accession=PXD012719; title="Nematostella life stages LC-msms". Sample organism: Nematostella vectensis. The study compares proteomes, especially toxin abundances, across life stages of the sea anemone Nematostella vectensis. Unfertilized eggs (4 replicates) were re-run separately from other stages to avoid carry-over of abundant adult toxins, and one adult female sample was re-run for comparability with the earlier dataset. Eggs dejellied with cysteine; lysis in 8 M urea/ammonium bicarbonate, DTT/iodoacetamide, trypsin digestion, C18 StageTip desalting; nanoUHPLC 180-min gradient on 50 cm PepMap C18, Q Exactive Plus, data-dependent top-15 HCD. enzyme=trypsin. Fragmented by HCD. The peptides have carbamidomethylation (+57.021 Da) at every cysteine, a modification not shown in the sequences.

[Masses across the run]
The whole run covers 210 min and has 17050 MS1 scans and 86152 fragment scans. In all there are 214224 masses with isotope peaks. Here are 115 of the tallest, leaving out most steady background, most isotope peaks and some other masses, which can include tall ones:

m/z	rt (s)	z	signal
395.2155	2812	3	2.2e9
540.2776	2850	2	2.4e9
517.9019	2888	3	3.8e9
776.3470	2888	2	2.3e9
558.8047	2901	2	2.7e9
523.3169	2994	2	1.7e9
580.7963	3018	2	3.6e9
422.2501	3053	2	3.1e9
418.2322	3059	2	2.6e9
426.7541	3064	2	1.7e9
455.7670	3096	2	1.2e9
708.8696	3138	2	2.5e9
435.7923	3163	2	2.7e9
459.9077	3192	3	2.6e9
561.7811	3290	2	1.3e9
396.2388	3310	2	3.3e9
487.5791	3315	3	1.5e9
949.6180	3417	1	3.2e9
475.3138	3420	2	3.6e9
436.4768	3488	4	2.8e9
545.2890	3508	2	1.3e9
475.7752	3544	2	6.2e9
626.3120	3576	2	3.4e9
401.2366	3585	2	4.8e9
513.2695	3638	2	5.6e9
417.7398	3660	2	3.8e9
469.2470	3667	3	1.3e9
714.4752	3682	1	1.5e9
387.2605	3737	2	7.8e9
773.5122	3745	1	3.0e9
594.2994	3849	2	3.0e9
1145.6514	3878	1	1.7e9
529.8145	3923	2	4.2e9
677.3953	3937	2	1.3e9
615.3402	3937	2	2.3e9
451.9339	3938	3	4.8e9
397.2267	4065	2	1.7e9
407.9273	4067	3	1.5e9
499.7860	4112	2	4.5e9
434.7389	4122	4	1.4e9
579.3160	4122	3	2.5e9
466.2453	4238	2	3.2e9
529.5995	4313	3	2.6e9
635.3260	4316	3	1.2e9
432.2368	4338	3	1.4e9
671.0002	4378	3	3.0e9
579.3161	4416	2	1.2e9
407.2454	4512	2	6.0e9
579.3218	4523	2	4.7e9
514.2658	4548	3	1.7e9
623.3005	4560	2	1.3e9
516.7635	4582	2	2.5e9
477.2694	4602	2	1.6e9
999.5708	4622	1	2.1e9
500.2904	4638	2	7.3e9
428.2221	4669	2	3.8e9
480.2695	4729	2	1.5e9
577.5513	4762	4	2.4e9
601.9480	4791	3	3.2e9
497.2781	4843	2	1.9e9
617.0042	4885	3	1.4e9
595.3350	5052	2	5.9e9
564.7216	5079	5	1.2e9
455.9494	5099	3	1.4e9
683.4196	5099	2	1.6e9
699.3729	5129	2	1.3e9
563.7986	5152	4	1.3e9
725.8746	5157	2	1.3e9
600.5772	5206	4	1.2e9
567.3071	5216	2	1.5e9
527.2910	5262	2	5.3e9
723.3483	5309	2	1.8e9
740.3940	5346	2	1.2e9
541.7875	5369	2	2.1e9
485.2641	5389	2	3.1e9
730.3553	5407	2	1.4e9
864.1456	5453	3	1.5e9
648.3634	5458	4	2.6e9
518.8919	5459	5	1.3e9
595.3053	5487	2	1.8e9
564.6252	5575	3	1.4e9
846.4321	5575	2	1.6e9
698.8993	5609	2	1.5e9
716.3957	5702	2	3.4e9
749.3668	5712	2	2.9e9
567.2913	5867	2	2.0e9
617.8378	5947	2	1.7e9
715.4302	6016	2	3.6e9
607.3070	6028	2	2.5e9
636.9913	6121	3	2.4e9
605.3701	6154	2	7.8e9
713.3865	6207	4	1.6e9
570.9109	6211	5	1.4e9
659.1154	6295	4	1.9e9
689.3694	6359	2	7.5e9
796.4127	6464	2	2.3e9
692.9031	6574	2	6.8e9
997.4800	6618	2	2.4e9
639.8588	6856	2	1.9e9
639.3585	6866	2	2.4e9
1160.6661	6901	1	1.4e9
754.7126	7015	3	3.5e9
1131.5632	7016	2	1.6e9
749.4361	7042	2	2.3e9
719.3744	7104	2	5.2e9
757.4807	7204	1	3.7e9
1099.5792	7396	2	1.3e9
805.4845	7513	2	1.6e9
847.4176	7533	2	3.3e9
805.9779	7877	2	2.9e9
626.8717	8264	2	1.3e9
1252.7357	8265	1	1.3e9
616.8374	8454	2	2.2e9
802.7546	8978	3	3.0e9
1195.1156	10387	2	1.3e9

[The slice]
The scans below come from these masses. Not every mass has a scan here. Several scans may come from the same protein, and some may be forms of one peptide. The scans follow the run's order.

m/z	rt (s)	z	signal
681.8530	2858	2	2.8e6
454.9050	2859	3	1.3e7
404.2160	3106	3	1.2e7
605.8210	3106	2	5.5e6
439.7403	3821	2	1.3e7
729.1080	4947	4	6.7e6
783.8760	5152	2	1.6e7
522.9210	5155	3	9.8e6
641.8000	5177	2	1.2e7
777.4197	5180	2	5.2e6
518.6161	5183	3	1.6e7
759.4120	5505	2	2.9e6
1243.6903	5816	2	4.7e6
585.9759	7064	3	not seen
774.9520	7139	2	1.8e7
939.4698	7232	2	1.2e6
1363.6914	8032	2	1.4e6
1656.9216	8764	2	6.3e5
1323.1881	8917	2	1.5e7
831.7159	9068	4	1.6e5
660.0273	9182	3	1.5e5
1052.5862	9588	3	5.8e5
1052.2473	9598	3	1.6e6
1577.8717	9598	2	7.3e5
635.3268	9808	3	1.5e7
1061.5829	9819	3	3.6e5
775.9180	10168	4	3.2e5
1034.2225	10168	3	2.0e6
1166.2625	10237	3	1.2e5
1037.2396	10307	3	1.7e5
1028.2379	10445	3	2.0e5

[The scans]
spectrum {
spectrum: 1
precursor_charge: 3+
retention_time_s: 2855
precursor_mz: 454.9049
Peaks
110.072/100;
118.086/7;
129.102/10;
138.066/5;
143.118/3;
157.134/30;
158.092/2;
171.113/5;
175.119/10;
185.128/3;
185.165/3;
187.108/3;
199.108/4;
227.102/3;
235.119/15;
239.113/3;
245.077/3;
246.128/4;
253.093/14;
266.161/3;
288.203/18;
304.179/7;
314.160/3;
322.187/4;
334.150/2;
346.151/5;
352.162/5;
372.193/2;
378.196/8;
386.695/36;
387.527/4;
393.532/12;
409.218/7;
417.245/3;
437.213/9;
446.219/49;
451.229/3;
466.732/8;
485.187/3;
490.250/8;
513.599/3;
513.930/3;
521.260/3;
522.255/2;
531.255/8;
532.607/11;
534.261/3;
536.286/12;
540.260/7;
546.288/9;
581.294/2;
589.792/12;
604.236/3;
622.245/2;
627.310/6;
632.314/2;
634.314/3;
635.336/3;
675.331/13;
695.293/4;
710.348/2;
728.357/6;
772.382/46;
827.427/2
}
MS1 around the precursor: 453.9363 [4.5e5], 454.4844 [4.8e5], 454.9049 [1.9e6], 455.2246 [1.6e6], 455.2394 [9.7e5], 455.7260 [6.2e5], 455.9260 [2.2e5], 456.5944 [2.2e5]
Sequence: AIHDVVTHKDEV, 0.99
Protein: Aspartate aminotransferase (NEMVEDRAFT_v1g246662, A7SPW2)
Interpreted peaks: y1 = 118.086, y4 = 490.250, y5 = 627.310, y5(2+) = 314.160, y6 = 728.357, y7 = 827.427, y9(2+) = 521.260, y10(2+) = 589.792, y10(3+) = 393.532, b2 = 185.128, b3 = 322.187, b4 = 437.213, b5 = 536.286, y6-H2O = 710.348, b3-H2O = 304.179, a2 = 157.134, a4 = 409.218, HDV internal = 352.162, HDVV internal = 451.229, H immonium = 110.072

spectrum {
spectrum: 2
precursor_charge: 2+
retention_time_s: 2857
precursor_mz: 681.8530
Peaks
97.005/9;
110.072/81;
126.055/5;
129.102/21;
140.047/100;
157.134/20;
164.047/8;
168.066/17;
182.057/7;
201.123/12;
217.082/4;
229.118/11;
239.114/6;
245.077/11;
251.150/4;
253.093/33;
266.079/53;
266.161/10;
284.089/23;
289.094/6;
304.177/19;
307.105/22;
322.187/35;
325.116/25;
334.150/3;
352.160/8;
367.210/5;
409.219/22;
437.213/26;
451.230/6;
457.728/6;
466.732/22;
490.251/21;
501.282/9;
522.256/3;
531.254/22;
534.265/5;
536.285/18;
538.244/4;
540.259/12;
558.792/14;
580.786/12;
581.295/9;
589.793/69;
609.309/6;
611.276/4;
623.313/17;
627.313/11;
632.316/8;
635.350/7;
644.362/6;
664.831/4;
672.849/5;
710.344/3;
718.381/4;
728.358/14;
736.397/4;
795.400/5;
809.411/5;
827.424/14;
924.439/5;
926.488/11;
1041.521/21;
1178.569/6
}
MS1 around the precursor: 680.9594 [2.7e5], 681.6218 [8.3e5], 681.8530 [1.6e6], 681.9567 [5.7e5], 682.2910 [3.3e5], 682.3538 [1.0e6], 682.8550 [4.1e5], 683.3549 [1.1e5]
The same neutral mass as scan 1, at another charge and at about the same time. The peaks in common include scan 1's b3, b4, b5, y4, y5, y6, y7 and y10(2+).
Sequence: AIHDVVTHKDEV, 0.99
Protein: Aspartate aminotransferase (NEMVEDRAFT_v1g246662, A7SPW2)
Interpreted peaks: y4 = 490.251, y5 = 627.313, y6 = 728.358, y7 = 827.424, y8 = 926.488, y9 = 1041.521, y10 = 1178.569, y10(2+) = 589.793, b3 = 322.187, b4 = 437.213, b5 = 536.285, b6 = 635.350, b7 = 736.397, b9(2+) = 501.282, b10(2+) = 558.792, b11(2+) = 623.313, y2-H2O = 229.118, y6-H2O = 710.344, y7-H2O = 809.411, y10-H2O(2+) = 580.786, b3-H2O = 304.177, b7-H2O = 718.381, a2 = 157.134, a4 = 409.219, prec-H2O(2+) = 672.849, VT internal = 201.123, DE-CO internal = 217.082, TH internal = 239.114, DE internal = 245.077, IH internal = 251.150, HD internal = 253.093, HK internal = 266.161, HDV internal = 352.160, THK internal = 367.210, HDVV internal = 451.230, H immonium = 110.072

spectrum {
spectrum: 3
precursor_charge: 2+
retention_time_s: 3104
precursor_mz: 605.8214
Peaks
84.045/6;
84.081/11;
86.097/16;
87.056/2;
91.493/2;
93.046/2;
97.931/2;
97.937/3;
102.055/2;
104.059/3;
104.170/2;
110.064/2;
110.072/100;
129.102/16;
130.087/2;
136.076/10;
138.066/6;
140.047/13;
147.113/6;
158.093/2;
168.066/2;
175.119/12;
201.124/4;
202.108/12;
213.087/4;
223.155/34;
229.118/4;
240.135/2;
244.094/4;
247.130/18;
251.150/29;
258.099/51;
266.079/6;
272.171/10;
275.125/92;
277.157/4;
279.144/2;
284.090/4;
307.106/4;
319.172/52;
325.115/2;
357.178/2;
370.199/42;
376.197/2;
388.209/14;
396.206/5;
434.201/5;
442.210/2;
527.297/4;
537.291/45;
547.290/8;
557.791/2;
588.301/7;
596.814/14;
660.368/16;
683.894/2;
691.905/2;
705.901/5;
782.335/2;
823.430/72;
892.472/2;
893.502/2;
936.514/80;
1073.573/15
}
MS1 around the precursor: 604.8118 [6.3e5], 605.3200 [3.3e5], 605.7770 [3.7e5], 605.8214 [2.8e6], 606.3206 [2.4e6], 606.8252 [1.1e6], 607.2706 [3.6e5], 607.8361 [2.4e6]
Sequence: HHIYLLDSGR, 0.99
Protein: Aspartate aminotransferase (NEMVEDRAFT_v1g246662, A7SPW2)
Interpreted peaks: y1 = 175.119, y3 = 319.172, y4 = 434.201, y6 = 660.368, y7 = 823.430, y8 = 936.514, y9 = 1073.573, y9(2+) = 537.291, b2 = 275.125, b3 = 388.209, b7 = 892.472, y1-NH3 = 158.093, b3-H2O = 370.199, a2 = 247.130, prec-H2O(2+) = 596.814, LD-CO internal = 201.124, HI-CO internal = 223.155, LD internal = 229.118, HI internal = 251.150, IY internal = 277.157, HIYL internal = 527.297, L/I immonium = 86.097, H immonium = 110.072, Y immonium = 136.076

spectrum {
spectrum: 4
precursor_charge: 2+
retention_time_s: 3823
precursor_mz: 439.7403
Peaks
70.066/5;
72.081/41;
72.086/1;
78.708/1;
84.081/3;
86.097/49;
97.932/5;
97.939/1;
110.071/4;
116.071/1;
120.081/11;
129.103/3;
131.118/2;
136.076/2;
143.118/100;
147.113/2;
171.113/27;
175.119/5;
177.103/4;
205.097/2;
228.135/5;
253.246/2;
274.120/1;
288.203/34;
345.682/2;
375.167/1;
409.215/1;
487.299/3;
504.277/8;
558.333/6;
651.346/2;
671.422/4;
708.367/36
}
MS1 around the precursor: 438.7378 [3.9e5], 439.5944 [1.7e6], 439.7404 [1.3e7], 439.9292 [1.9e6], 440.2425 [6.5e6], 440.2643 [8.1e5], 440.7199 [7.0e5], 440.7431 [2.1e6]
Sequence: AVGFTDIR, 0.99
Protein: Aspartate aminotransferase (NEMVEDRAFT_v1g246662, A7SPW2)
Interpreted peaks: y1 = 175.119, y2 = 288.203, y4 = 504.277, y5 = 651.346, y6 = 708.367, b2 = 171.113, b3 = 228.135, y6-H2O(2+) = 345.682, a2 = 143.118, GF-CO internal = 177.103, GF internal = 205.097, V immonium = 72.081, L/I immonium = 86.097, F immonium = 120.081

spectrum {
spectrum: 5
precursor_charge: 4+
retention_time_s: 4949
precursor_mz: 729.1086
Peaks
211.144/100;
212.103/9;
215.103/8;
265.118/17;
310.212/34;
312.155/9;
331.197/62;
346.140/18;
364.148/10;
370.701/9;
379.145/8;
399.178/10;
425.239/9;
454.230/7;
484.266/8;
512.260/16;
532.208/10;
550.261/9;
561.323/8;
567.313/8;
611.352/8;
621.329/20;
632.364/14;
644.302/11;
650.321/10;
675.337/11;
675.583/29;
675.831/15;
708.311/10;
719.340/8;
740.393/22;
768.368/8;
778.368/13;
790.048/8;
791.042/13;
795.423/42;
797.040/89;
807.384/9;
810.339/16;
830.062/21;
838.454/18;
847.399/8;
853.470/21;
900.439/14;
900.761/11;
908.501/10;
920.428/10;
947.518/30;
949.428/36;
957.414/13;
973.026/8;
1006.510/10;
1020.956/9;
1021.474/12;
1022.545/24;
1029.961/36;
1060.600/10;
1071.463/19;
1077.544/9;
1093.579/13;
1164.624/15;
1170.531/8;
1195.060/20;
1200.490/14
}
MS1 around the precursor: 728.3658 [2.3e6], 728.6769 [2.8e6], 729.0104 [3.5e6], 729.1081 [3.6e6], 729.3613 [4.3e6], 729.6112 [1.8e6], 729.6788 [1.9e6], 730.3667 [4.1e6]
Sequence: DVPLVPTDHVFHVMACYNKDKDPSK as its M+1 isotope, 0.85
Protein: Aspartate aminotransferase (NEMVEDRAFT_v1g246662, A7SPW2)
Interpreted peaks: y3 = 331.197, y13(2+) = 778.368, y15(2+) = 920.428, y20(2+) = 1195.060, y20(3+) = 797.040, y21(3+) = 830.062, y23(4+) = 675.337, b2 = 215.103, b3 = 312.155, b4 = 425.239, VPL internal = 310.212, PTDHV internal = 550.261, y23(4+) 13C = 675.583, y23(4+) 13C2 = 675.831

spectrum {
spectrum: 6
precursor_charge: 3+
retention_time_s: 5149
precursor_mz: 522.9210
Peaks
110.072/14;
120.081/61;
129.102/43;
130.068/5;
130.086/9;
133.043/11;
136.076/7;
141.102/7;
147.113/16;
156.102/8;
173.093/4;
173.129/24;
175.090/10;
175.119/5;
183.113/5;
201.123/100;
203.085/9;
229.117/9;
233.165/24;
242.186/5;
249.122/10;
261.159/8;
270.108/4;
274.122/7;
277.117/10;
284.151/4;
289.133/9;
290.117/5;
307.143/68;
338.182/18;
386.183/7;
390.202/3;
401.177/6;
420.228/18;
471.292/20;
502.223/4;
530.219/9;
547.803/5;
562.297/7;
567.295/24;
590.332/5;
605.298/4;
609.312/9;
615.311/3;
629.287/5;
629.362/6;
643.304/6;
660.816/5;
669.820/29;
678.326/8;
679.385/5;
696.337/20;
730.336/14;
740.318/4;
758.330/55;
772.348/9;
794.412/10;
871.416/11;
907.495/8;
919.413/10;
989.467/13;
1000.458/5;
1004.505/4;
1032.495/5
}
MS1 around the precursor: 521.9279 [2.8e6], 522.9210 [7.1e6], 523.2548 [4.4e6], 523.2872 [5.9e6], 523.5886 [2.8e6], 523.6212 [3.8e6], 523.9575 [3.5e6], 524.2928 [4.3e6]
Sequence: DIERDEIEFICK, 0.99
Protein: T-complex protein 1 subunit delta (NEMVEDRAFT_v1g176357, A7T288)
Interpreted peaks: y1 = 147.113, y2 = 307.143, y3 = 420.228, y4 = 567.295, y4(2+) = 284.151, y5 = 696.337, y9(2+) = 605.298, y10(2+) = 669.820, b2 = 229.117, b5 = 629.287, b6 = 758.330, b7 = 871.416, b8 = 1000.458, y1-H2O = 129.102, y1-NH3 = 130.086, y2-H2O = 289.133, y2-NH3 = 290.117, y5-H2O = 678.326, y10-H2O(2+) = 660.816, b4-NH3(2+) = 249.122, b6-H2O = 740.318, a2 = 201.123, a6 = 730.336, FI-CO internal = 233.165, FI internal = 261.159, IC internal = 274.122, EF internal = 277.117, IEF internal = 390.202, ERD internal = 401.177, ERDE internal = 530.219, F immonium = 120.081, C(cam) immonium = 133.043

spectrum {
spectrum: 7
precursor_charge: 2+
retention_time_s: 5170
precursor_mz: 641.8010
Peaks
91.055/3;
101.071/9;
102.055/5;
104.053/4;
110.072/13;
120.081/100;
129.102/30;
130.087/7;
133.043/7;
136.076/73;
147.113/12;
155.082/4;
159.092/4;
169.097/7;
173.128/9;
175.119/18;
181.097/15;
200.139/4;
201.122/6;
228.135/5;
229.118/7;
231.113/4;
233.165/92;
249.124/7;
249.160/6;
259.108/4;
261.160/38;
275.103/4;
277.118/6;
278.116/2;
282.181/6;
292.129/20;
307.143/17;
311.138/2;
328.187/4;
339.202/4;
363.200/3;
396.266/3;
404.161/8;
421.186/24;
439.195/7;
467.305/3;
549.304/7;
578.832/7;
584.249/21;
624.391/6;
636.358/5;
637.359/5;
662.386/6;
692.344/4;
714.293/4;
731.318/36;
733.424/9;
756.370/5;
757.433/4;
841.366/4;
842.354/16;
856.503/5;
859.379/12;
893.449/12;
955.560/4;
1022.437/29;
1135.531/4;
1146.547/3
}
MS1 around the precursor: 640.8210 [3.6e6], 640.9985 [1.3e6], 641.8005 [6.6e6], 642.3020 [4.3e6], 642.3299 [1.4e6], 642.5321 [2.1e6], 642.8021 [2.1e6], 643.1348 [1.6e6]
Sequence: FLYQFYNCK, 0.99
Protein: Aspartate aminotransferase (NEMVEDRAFT_v1g246662, A7SPW2)
Interpreted peaks: y1 = 147.113, y2 = 307.143, y3 = 421.186, y4 = 584.249, y5 = 731.318, y6 = 859.379, y7 = 1022.437, y8 = 1135.531, b2 = 261.160, y1-H2O = 129.102, y1-NH3 = 130.087, y3-NH3 = 404.161, y5-NH3 = 714.293, y6-NH3 = 842.354, a2 = 233.165, YN internal = 278.116, YQ internal = 292.129, FY internal = 311.138, YQF internal = 439.195, Q immonium = 101.071, F immonium = 120.081, C(cam) immonium = 133.043, Y immonium = 136.076

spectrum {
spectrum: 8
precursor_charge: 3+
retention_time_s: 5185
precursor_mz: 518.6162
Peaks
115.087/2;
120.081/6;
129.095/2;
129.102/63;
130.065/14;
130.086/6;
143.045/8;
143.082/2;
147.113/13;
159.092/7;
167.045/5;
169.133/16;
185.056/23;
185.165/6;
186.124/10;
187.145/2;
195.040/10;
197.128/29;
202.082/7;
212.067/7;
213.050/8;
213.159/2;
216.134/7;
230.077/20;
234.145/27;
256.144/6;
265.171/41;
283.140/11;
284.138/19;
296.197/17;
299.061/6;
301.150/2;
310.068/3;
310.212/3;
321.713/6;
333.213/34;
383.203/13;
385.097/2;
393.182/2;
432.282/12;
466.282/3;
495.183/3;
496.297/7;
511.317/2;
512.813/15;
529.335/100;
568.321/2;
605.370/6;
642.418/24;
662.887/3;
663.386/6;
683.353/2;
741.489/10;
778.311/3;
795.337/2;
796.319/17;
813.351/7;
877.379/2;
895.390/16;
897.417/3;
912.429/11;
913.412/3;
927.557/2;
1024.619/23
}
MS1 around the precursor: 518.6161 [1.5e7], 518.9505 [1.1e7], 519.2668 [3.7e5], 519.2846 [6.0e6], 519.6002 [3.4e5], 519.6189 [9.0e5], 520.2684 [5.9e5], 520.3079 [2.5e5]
Sequence: DNDGKPWVLPVVSK, 0.99
Protein: Aspartate aminotransferase (NEMVEDRAFT_v1g246662, A7SPW2)
Interpreted peaks: y1 = 147.113, y2 = 234.145, y3 = 333.213, y4 = 432.282, y5 = 529.335, y5(2+) = 265.171, y6 = 642.418, y6(2+) = 321.713, y7 = 741.489, y9 = 1024.619, y9(2+) = 512.813, y11(2+) = 605.370, y12(2+) = 662.887, b2 = 230.077, b7 = 813.351, b8 = 912.429, y1-H2O = 129.102, y1-NH3 = 130.086, y2-H2O = 216.134, b2-H2O = 212.067, b2-NH3 = 213.050, b4-NH3 = 385.097, b7-H2O = 795.337, b7-NH3 = 796.319, b8-NH3 = 895.390, a2 = 202.082, PV-CO internal = 169.133, VL-CO internal = 185.165, GK internal = 186.124, PV internal = 197.128, VL internal = 213.159, PW-CO internal = 256.144, PW internal = 284.138, PVV internal = 296.197, DGK internal = 301.150, VLP internal = 310.212, W immonium = 159.092

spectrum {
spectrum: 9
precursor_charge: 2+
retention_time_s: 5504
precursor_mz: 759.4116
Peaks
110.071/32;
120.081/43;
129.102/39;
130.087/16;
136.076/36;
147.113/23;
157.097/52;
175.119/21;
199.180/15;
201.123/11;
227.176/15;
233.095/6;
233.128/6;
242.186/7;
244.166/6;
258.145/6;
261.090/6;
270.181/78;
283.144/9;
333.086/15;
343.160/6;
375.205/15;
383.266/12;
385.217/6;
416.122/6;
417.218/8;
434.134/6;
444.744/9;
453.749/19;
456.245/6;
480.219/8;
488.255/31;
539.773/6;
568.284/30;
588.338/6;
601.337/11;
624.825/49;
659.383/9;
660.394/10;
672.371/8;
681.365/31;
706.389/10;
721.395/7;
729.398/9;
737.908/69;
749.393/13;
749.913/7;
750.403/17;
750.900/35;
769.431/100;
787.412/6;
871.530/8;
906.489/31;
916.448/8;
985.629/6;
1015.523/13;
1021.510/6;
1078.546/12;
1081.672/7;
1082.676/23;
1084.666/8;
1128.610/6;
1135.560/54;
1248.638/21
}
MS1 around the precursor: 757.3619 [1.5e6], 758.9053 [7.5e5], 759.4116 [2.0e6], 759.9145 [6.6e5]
Sequence: (+43.01)-LLLGGDHPAIAQNR, 0.85
Protein: Aspartate aminotransferase (NEMVEDRAFT_v1g246662, A7SPW2)
Interpreted peaks: y1 = 175.119, y3 = 417.218, y4 = 488.255, y5 = 601.337, y6 = 672.371, y7 = 769.431, y7(2+) = 385.217, y8 = 906.489, y8(2+) = 453.749, y9 = 1021.510, y10 = 1078.546, y10(2+) = 539.773, y11 = 1135.560, y11(2+) = 568.284, y12 = 1248.638, y12(2+) = 624.825, y13(2+) = 681.365, b1 = 157.097, b2 = 270.181, b3 = 383.266, b7 = 749.393, b7(2+) = 375.205, a1 = 129.102, a2 = 242.186, a7 = 721.395, prec-H2O(2+) = 750.403, prec-NH3(2+) = 750.900, LL-CO internal = 199.180, LL internal = 227.176, LGGD internal = 343.160, H immonium = 110.071

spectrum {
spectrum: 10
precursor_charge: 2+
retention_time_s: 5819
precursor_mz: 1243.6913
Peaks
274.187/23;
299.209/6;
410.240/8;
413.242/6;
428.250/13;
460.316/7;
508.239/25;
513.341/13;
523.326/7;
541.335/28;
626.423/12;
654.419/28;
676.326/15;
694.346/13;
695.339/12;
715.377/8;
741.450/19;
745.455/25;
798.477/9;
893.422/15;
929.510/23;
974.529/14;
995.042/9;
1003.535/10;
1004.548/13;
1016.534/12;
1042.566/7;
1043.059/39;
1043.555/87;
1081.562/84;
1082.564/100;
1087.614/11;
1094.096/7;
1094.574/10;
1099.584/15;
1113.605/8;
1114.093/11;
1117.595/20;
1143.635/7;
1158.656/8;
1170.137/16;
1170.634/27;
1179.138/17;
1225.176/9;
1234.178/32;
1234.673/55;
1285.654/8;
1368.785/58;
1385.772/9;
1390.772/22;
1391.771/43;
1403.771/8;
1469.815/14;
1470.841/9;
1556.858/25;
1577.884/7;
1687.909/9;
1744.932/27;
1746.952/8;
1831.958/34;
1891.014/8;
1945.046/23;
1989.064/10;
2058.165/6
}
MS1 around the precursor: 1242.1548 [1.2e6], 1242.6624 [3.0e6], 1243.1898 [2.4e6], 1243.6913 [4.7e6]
Sequence: KAVEILSGMSTPLALNDRESLLK as its M+1 isotope, 0.99
Protein: T-complex protein 1 subunit delta (NEMVEDRAFT_v1g176357, A7T288)
Interpreted peaks: y4 = 460.316, y6 = 745.455, y8 = 974.529, y9 = 1087.614, y10 = 1158.656, y12 = 1368.785, y13 = 1469.815, y14 = 1556.858, y15 = 1687.909, y16 = 1744.932, y17 = 1831.958, y18 = 1945.046, y19 = 2058.165, y20(2+) = 1094.096, y21(2+) = 1143.635, y22(2+) = 1179.138, b3 = 299.209, b4 = 428.250, b5 = 541.335, b6 = 654.419, b7 = 741.450, b8 = 798.477, b9 = 929.510, b10 = 1016.534, b11 = 1117.595, b21(2+) = 1113.605, b22(2+) = 1170.137, y22-NH3(2+) = 1170.634, b4-H2O = 410.240, b5-H2O = 523.326, b11-H2O = 1099.584, b19-H2O(2+) = 1004.548, a5 = 513.341, a6 = 626.423, prec-H2O(2+) = 1234.178, prec-NH3(2+) = 1234.673, AVEI internal = 413.242

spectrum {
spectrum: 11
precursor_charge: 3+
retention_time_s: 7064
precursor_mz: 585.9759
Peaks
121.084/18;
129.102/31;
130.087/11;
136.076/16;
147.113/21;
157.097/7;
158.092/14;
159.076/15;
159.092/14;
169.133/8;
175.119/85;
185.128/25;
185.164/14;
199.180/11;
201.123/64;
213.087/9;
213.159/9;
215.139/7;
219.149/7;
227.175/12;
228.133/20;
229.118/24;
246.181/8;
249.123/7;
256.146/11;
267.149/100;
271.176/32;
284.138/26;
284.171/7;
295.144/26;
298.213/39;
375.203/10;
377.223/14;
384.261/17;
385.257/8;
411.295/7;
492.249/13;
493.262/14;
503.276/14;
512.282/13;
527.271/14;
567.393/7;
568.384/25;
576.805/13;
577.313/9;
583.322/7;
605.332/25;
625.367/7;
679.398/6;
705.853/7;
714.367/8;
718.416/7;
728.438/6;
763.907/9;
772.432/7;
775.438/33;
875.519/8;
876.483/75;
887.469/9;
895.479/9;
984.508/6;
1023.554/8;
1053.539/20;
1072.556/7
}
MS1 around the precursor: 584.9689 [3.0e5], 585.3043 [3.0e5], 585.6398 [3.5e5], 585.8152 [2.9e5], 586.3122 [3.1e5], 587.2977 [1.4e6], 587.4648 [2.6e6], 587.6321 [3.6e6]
Sequence: DIVQFVPFRDYLDK as its M+1 isotope, 0.85
Protein: C2 domain-containing protein (NEMVEDRAFT_v1g241105, A7RW53)
Interpreted peaks: y1 = 147.113, y8 = 1053.539, y8(2+) = 527.271, y9(2+) = 576.805, y11(2+) = 714.367, y12(2+) = 763.907, b2 = 229.118, y1-H2O = 129.102, y1-NH3 = 130.087, y11-NH3(2+) = 705.853, a2 = 201.123, Y immonium = 136.076

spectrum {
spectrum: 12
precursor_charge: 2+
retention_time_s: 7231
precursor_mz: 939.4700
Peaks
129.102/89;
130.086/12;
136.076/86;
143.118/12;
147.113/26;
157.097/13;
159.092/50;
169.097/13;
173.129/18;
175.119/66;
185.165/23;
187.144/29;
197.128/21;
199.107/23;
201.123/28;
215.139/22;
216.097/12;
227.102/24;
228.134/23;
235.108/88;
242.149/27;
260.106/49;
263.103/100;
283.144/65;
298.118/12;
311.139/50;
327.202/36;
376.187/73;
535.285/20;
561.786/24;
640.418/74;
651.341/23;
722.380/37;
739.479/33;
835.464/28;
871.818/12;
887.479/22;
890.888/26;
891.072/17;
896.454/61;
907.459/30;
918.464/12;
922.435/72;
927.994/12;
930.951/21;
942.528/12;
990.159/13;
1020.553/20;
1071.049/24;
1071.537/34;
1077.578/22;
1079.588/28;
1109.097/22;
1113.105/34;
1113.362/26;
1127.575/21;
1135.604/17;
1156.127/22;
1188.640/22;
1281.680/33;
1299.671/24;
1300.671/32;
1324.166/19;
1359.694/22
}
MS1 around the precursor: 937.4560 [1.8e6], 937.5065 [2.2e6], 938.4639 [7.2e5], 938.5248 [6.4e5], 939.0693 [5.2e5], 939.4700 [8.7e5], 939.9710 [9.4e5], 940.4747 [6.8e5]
Sequence: YFASQGFELIAAQSFAK, 0.90
Protein: Aspartate aminotransferase (NEMVEDRAFT_v1g246662, A7SPW2)
Interpreted peaks: y1 = 147.113, y6 = 651.341, y7 = 722.380, y8 = 835.464, y10 = 1077.578, y12 = 1281.680, b2 = 311.139, y1-H2O = 129.102, y1-NH3 = 130.086, y2-NH3 = 201.123, a2 = 283.144, prec-NH3(2+) = 930.951, Y immonium = 136.076

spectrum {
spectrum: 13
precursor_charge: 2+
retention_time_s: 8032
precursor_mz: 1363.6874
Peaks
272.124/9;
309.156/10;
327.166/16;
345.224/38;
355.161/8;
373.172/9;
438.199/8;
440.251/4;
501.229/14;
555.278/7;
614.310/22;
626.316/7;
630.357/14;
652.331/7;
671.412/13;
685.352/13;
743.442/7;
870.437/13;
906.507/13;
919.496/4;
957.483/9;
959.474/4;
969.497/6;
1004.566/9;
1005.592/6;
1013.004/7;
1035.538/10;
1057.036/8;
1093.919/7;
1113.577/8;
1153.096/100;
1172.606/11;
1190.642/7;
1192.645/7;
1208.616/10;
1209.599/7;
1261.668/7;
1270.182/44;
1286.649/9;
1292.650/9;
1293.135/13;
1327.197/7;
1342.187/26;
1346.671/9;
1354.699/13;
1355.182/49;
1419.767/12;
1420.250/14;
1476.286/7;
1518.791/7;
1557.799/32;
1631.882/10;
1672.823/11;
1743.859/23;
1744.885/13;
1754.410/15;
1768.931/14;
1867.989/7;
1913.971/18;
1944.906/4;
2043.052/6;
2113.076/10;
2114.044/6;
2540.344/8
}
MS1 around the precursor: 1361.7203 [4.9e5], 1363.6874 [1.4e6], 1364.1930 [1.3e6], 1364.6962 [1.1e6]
Sequence: (+43.01)-VETQLAQGIADGTLNHEYLGIDGLR, 0.90
Protein: Aspartate aminotransferase (NEMVEDRAFT_v1g246662, A7SPW2)
Interpreted peaks: y3 = 345.224, y6 = 630.357, y7 = 743.442, y8 = 906.507, y9 = 1035.538, y10 = 1172.606, y11 = 1286.649, y14 = 1557.799, y15 = 1672.823, y16 = 1743.859, y18 = 1913.971, y18(2+) = 957.483, y20 = 2113.076, y20(2+) = 1057.036, y21(2+) = 1113.577, y24(2+) = 1292.650, b2 = 272.124, b3 = 373.172, b4 = 501.229, b5 = 614.310, b6 = 685.352, b8 = 870.437, y19-NH3(2+) = 1013.004, b3-H2O = 355.161, prec-H2O(2+) = 1354.699, prec-NH3(2+) = 1355.182

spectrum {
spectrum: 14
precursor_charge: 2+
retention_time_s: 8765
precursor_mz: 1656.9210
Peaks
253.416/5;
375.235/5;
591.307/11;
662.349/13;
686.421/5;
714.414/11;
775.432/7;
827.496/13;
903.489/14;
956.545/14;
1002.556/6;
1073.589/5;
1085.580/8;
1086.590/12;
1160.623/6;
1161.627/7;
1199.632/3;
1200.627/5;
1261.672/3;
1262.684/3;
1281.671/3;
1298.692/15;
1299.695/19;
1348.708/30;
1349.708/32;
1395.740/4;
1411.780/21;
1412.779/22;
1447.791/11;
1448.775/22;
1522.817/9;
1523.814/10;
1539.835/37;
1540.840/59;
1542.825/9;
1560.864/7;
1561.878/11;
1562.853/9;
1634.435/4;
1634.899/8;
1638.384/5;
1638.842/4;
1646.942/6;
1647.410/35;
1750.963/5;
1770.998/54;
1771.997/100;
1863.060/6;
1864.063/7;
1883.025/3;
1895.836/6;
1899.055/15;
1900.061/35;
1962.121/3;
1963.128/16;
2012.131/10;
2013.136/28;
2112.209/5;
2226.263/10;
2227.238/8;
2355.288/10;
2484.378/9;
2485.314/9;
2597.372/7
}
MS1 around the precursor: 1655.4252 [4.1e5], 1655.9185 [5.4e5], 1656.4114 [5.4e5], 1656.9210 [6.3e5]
Sequence: KGTVTNILEENVLQ(+0.98)PLLVSTSAVQLASETVR as its M+2 isotope, 0.50; or KGTVTNILEENVLQPLLVSTSAVQLASETVR as its M+3 isotope, 0.30; or KGTVTNILEEN(+0.98)VLQPLLVSTSAVQLASETVR as its M+2 isotope, 0.10
Protein: T-complex protein 1 subunit delta (NEMVEDRAFT_v1g176357, A7T288)
Interpreted peaks for the leading candidate: y3 = 375.235, y5 = 591.307, y6 = 662.349, y7 = 775.432, y8 = 903.489, y9 = 1002.556, y10 = 1073.589, y11 = 1160.623, y12 = 1261.672, y13 = 1348.708, y14 = 1447.791, y15 = 1560.864, y17 = 1770.998, y18 = 1900.061, y19 = 2013.136, y20 = 2112.209, y21 = 2226.263, y22 = 2355.288, y24 = 2597.372, y26(2+) = 1412.779, b7 = 714.414, b8 = 827.496, b9 = 956.545, b10 = 1085.580, b11 = 1199.632, b12 = 1298.692, b13 = 1411.780, b14 = 1540.840, b16 = 1750.963, b17 = 1864.063, b18 = 1963.128, y15-H2O = 1542.825, y18-NH3 = 1883.025, b12-NH3 = 1281.671, b14-H2O = 1522.817, b14-NH3 = 1523.814, b27-NH3(2+) = 1395.740, a7 = 686.421, prec-NH3(2+) = 1647.410, b10 13C = 1086.590, y11 13C = 1161.627, b11 13C = 1200.627, y12 13C = 1262.684, b12 13C = 1299.695, y13 13C = 1349.708, y15 13C = 1561.878, y17 13C = 1771.997

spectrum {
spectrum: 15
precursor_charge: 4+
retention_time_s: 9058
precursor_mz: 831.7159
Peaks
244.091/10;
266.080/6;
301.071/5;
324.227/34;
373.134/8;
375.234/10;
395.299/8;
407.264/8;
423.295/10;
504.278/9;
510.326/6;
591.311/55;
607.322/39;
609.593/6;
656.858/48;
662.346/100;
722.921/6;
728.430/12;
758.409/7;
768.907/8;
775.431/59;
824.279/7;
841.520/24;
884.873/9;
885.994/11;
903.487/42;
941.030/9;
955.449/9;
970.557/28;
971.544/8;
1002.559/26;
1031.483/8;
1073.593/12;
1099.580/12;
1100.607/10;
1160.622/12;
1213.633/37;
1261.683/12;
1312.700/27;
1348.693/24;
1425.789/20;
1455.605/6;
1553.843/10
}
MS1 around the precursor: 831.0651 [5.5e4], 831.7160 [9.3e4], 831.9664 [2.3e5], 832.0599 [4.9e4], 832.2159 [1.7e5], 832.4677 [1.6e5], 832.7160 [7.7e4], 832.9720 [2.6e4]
Sequence: K(+14.02)GTVTNILEENVLQPLLVSTSAVQLASETVR, 0.80
Protein: T-complex protein 1 subunit delta (NEMVEDRAFT_v1g176357, A7T288), if the peptide is right
Interpreted peaks: y3 = 375.234, y4 = 504.278, y5 = 591.311, y6 = 662.346, y7 = 775.431, y8 = 903.487, y9 = 1002.559, y10 = 1073.593, y11 = 1160.622, y12 = 1261.683, y13 = 1348.693, y17(2+) = 885.994, b7 = 728.430, b8 = 841.520, b9 = 970.557, b10 = 1099.580, b11 = 1213.633, b11(2+) = 607.322, b12 = 1312.700, b12(2+) = 656.858, b13 = 1425.789, b14 = 1553.843, y7-NH3 = 758.409, y18-H2O(2+) = 941.030, b14-NH3(2+) = 768.907, EN internal = 244.091, PLL internal = 324.227, EEN internal = 373.134, PLLV internal = 423.295, PLLVS internal = 510.326

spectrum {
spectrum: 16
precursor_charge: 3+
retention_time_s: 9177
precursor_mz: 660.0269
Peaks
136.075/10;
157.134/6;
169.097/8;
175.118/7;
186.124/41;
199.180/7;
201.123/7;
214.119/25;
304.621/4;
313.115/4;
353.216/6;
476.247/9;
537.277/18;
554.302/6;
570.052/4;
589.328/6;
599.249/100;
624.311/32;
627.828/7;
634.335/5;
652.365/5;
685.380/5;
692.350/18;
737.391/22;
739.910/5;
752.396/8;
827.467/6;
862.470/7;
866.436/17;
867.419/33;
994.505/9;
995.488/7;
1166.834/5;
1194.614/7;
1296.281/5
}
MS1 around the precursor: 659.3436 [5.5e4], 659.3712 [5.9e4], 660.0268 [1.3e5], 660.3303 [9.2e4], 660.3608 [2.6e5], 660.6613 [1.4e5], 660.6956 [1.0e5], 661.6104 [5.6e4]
Sequence: NVISSLAVSLQELSTNFR, 0.99
Protein: Syntaxin-16 (NEMVEDRAFT_v1g185304, A7S3U3)
Interpreted peaks: y1 = 175.118, y4 = 537.277, y5 = 624.311, y6 = 737.391, y7 = 866.436, y8 = 994.505, y9(2+) = 554.302, y10 = 1194.614, b2 = 214.119, b7 = 685.380, a2 = 186.124, IS internal = 201.123

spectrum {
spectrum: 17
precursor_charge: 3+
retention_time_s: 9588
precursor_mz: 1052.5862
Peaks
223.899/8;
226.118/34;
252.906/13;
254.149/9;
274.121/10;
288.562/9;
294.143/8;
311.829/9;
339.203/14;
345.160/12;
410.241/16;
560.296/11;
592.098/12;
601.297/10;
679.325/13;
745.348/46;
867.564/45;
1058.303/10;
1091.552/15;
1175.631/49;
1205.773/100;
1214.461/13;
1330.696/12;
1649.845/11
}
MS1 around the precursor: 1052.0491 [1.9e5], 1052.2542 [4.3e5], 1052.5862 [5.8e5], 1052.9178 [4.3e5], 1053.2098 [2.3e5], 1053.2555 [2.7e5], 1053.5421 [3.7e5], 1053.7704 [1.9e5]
Sequence: CIAWNGYIIPVGFASGEIPQIPANILLVK as its M+2 isotope, 0.60
Protein: Quinone oxidoreductase-like protein 2 homolog (v1g238856, A7RK30), if the peptide is right
Interpreted peaks: y8 = 867.564, y11 = 1205.773, b2 = 274.121, b3 = 345.160, b9 = 1091.552, b15 = 1649.845, IPQ internal = 339.203, QIPA internal = 410.241

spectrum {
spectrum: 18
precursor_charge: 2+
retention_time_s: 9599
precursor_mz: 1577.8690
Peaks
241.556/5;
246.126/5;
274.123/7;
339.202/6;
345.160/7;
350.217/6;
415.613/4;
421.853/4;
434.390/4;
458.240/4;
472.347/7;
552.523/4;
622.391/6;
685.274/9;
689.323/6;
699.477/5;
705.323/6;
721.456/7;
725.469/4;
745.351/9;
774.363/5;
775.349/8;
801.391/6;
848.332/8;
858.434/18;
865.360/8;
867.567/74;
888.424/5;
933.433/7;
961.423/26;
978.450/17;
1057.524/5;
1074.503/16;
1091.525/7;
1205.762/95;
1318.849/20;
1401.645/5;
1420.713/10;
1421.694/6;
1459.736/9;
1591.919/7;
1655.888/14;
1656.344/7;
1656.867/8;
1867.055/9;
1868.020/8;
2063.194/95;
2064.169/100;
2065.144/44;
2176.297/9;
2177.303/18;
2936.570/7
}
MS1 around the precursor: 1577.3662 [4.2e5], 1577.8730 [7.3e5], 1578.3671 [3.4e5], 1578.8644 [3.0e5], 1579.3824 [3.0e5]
Sequence: CIAWNGYIIPVGFASGEIPQIPANILLVK as its M+1 isotope, 0.90
Protein: Quinone oxidoreductase-like protein 2 homolog (v1g238856, A7RK30)
Interpreted peaks: y4 = 472.347, y6 = 699.477, y8 = 867.567, y11 = 1205.762, y12 = 1318.849, y15 = 1591.919, y18 = 1867.055, y20 = 2063.194, y21 = 2176.297, b2 = 274.123, b3 = 345.160, b7 = 865.360, b8 = 978.450, b9 = 1091.525, b6-NH3 = 685.274, b7-NH3 = 848.332, b8-NH3 = 961.423, b9-NH3 = 1074.503, a2 = 246.126, IPQ internal = 339.202, PANILL internal = 622.391, y21 13C = 2177.303

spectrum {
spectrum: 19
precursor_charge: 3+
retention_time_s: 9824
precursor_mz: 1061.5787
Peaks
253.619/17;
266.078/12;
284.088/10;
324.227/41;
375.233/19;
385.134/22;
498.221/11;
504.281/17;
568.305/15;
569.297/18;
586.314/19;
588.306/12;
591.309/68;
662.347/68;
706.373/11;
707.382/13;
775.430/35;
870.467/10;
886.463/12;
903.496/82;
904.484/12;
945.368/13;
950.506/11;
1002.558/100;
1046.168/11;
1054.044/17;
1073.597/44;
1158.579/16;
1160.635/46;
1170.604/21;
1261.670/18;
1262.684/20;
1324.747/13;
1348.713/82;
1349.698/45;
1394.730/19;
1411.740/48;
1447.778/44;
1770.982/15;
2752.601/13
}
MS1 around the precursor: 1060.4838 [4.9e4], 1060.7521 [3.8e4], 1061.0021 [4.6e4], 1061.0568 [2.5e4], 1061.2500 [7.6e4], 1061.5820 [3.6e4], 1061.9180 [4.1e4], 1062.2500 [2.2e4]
Sequence: GTVTNILEENVLQPLLVSTSAVQLASETVR as its M+1 isotope, 0.98
Protein: T-complex protein 1 subunit delta (NEMVEDRAFT_v1g176357, A7T288)
Interpreted peaks: y3 = 375.233, y4 = 504.281, y5 = 591.309, y6 = 662.347, y7 = 775.430, y8 = 903.496, y9 = 1002.558, y10 = 1073.597, y11 = 1160.635, y12 = 1261.670, y13 = 1348.713, y14 = 1447.778, y17 = 1770.982, b6 = 586.314, b11 = 1170.604, b13 = 1411.740, y8-NH3 = 886.463, b6-H2O = 568.305, b6-NH3 = 569.297, b13-NH3 = 1394.730, PLL internal = 324.227, y12 13C = 1262.684

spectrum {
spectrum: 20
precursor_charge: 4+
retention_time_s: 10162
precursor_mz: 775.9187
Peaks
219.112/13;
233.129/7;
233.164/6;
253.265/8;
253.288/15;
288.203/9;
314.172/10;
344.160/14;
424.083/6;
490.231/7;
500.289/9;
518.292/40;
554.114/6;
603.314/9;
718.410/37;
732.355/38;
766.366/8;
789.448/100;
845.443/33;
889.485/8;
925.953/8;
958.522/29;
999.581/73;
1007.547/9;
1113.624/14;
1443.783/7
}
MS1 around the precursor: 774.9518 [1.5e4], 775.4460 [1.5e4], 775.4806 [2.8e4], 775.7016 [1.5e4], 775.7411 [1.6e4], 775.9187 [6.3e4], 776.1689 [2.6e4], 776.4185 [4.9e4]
Sequence: AFAEALEIIPYTLAENAGLNPIATVTELR, 0.90
Protein: T-complex protein 1 subunit delta (NEMVEDRAFT_v1g176357, A7T288)
Interpreted peaks: y2 = 288.203, y4 = 518.292, y6 = 718.410, y7 = 789.448, y9 = 999.581, y9(2+) = 500.289, y10 = 1113.624, b2 = 219.112, b5 = 490.231, b6 = 603.314, b7 = 732.355, b8 = 845.443, b9 = 958.522, EAL internal = 314.172

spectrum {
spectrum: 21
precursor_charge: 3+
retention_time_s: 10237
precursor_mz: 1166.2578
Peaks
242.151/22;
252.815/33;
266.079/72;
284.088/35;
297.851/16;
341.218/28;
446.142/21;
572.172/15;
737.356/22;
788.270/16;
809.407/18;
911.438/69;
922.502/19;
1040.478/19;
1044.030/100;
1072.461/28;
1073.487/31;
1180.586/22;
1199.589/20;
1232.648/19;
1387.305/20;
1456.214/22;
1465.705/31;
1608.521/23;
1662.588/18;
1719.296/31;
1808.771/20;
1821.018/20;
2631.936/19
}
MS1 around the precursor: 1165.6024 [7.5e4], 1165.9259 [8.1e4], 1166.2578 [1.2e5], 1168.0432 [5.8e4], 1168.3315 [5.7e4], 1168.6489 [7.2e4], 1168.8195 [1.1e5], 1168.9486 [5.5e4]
Sequence: VDPELGTQAPISSLPPQWIDAVEEIQYEITR as its M+2 isotope, 0.60
Protein: Syntaxin-16 (NEMVEDRAFT_v1g185304, A7S3U3), if the peptide is right
Interpreted peaks: y6 = 809.407, y7 = 922.502, y9 = 1180.586, y12 = 1465.705, y17(2+) = 1044.030, b9 = 911.438, PPQWID internal = 737.356

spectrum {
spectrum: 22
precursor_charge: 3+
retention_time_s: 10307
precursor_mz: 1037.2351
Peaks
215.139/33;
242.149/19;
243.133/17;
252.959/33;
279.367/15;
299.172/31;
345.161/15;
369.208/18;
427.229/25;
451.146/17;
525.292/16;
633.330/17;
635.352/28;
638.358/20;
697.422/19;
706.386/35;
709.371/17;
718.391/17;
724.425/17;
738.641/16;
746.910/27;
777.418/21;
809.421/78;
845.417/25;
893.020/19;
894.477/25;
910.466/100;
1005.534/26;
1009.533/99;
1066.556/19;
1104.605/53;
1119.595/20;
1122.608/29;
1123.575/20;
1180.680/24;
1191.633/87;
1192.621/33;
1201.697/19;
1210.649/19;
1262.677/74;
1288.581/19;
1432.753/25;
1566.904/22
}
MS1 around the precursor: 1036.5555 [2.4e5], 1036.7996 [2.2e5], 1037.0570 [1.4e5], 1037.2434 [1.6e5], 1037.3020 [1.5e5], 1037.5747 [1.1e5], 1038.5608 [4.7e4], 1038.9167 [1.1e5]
Sequence: ANLQPGQ(+0.98)TVLVTAAAGALGLASVDLAANVFGAK, 0.80; or ANLQPGQTVLVTAAAGALGLASVDLAANVFGAK as its M+1 isotope, 0.10
Protein: Quinone oxidoreductase-like protein 2 homolog (v1g238856, A7RK30)
Interpreted peaks for the leading candidate: y6 = 635.352, y7 = 706.386, y8 = 777.418, y10 = 1005.534, y11 = 1104.605, y12 = 1191.633, y13 = 1262.677, y15 = 1432.753, b3 = 299.172, b4 = 427.229, b9 = 910.466, b11 = 1122.608, LQ internal = 242.149

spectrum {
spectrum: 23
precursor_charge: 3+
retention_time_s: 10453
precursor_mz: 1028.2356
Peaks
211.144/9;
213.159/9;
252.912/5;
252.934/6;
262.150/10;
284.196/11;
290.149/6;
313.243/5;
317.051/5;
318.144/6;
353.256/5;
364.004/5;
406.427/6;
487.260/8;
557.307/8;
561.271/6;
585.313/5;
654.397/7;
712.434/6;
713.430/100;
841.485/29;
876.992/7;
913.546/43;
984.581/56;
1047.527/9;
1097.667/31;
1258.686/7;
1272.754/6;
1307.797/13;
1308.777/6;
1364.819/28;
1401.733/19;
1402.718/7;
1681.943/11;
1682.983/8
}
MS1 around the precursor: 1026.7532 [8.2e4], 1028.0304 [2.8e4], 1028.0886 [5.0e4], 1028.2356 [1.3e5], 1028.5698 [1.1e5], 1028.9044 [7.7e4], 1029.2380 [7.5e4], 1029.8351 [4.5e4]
Sequence: LVAAPLFELFDNAPGYGPIIASLPQLLSR, 0.90
Protein: Cleavage and polyadenylation specificity factor subunit 5 (NEMVEDRAFT_v1g86836, A7RMH9)
Interpreted peaks: y2 = 262.150, y6 = 713.430, y8 = 913.546, y9 = 984.581, y10 = 1097.667, y12 = 1307.797, y12(2+) = 654.397, y13 = 1364.819, y16 = 1681.943, y17(2+) = 876.992, b2 = 213.159, b3 = 284.196, b7 = 712.434, b8 = 841.485, b13 = 1401.733, PL internal = 211.144, PGY internal = 318.144

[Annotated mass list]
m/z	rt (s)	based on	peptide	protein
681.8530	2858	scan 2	AIHDVVTHKDEV	Aspartate aminotransferase (A7SPW2)
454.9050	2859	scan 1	AIHDVVTHKDEV	Aspartate aminotransferase (A7SPW2)
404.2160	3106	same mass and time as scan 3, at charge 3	HHIYLLDSGR	Aspartate aminotransferase (A7SPW2)
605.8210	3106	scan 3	HHIYLLDSGR	Aspartate aminotransferase (A7SPW2)
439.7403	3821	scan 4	AVGFTDIR	Aspartate aminotransferase (A7SPW2)
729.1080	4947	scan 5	DVPLVPTDHVFHVMACYNKDKDPSK as its M+1 isotope	Aspartate aminotransferase (A7SPW2)
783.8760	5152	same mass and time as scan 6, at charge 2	DIERDEIEFICK	T-complex protein 1 subunit delta (A7T288)
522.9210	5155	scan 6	DIERDEIEFICK	T-complex protein 1 subunit delta (A7T288)
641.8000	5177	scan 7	FLYQFYNCK	Aspartate aminotransferase (A7SPW2)
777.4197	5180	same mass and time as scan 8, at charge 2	DNDGKPWVLPVVSK	Aspartate aminotransferase (A7SPW2)
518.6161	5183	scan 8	DNDGKPWVLPVVSK	Aspartate aminotransferase (A7SPW2)
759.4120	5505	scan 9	(+43.01)-LLLGGDHPAIAQNR	Aspartate aminotransferase (A7SPW2)
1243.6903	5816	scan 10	KAVEILSGMSTPLALNDRESLLK as its M+1 isotope	T-complex protein 1 subunit delta (A7T288)
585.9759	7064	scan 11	DIVQFVPFRDYLDK as its M+1 isotope	C2 domain-containing protein (A7RW53)
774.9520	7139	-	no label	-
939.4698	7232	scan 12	YFASQGFELIAAQSFAK	Aspartate aminotransferase (A7SPW2)
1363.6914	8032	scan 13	(+43.01)-VETQLAQGIADGTLNHEYLGIDGLR	Aspartate aminotransferase (A7SPW2)
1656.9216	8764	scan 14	KGTVTNILEENVLQ(+0.98)PLLVSTSAVQLASETVR as its M+2 isotope (uncertain)	T-complex protein 1 subunit delta (A7T288)
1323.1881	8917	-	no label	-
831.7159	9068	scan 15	K(+14.02)GTVTNILEENVLQPLLVSTSAVQLASETVR (uncertain)	T-complex protein 1 subunit delta (A7T288), if the peptide is right
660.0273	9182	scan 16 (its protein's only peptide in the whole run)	NVISSLAVSLQELSTNFR	Syntaxin-16 (A7S3U3) (rests on one peptide)
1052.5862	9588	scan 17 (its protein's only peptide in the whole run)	CIAWNGYIIPVGFASGEIPQIPANILLVK as its M+2 isotope (uncertain)	v1g238856, if the peptide is right (rests on one peptide)
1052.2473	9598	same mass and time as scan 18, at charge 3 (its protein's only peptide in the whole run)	CIAWNGYIIPVGFASGEIPQIPANILLVK as its M+1 isotope	v1g238856 (rests on one peptide)
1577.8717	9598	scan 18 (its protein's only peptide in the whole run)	CIAWNGYIIPVGFASGEIPQIPANILLVK as its M+1 isotope	v1g238856 (rests on one peptide)
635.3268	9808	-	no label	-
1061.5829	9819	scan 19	GTVTNILEENVLQPLLVSTSAVQLASETVR as its M+1 isotope	T-complex protein 1 subunit delta (A7T288)
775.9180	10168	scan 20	AFAEALEIIPYTLAENAGLNPIATVTELR	T-complex protein 1 subunit delta (A7T288)
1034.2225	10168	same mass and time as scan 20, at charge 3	AFAEALEIIPYTLAENAGLNPIATVTELR	T-complex protein 1 subunit delta (A7T288)
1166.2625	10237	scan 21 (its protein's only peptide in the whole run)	VDPELGTQAPISSLPPQWIDAVEEIQYEITR as its M+2 isotope (uncertain)	Syntaxin-16 (A7S3U3), if the peptide is right (rests on one peptide)
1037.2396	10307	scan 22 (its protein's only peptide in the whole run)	ANLQPGQ(+0.98)TVLVTAAAGALGLASVDLAANVFGAK (uncertain)	v1g238856 (rests on one peptide)
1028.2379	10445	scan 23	LVAAPLFELFDNAPGYGPIIASLPQLLSR	Cleavage and polyadenylation specificity factor subunit 5 (A7RMH9)

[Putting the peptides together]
- Scans 1, 2, 3, 4, 5, 7, 8, 9, 12 and 13: 9 peptides of Aspartate aminotransferase (NEMVEDRAFT_v1g246662, A7SPW2). These scans cover residues 9-33, 43-81, 90-103, 122-130, 148-155, 241-257, 376-385 and 402-413 of its 413 residues.
- Scans 6, 10, 14, 19 and 20: 5 peptides of T-complex protein 1 subunit delta (NEMVEDRAFT_v1g176357, A7T288). These scans cover residues 89-111, 275-286, 400-428 and 444-474 of its 486 residues. Scan 15 may belong here too.
- Scans 18 and 22: 2 peptides of Quinone oxidoreductase-like protein 2 homolog (v1g238856, A7RK30). These scans cover residues 173-205 and 265-293 of its 365 residues. Scan 17 may belong here too.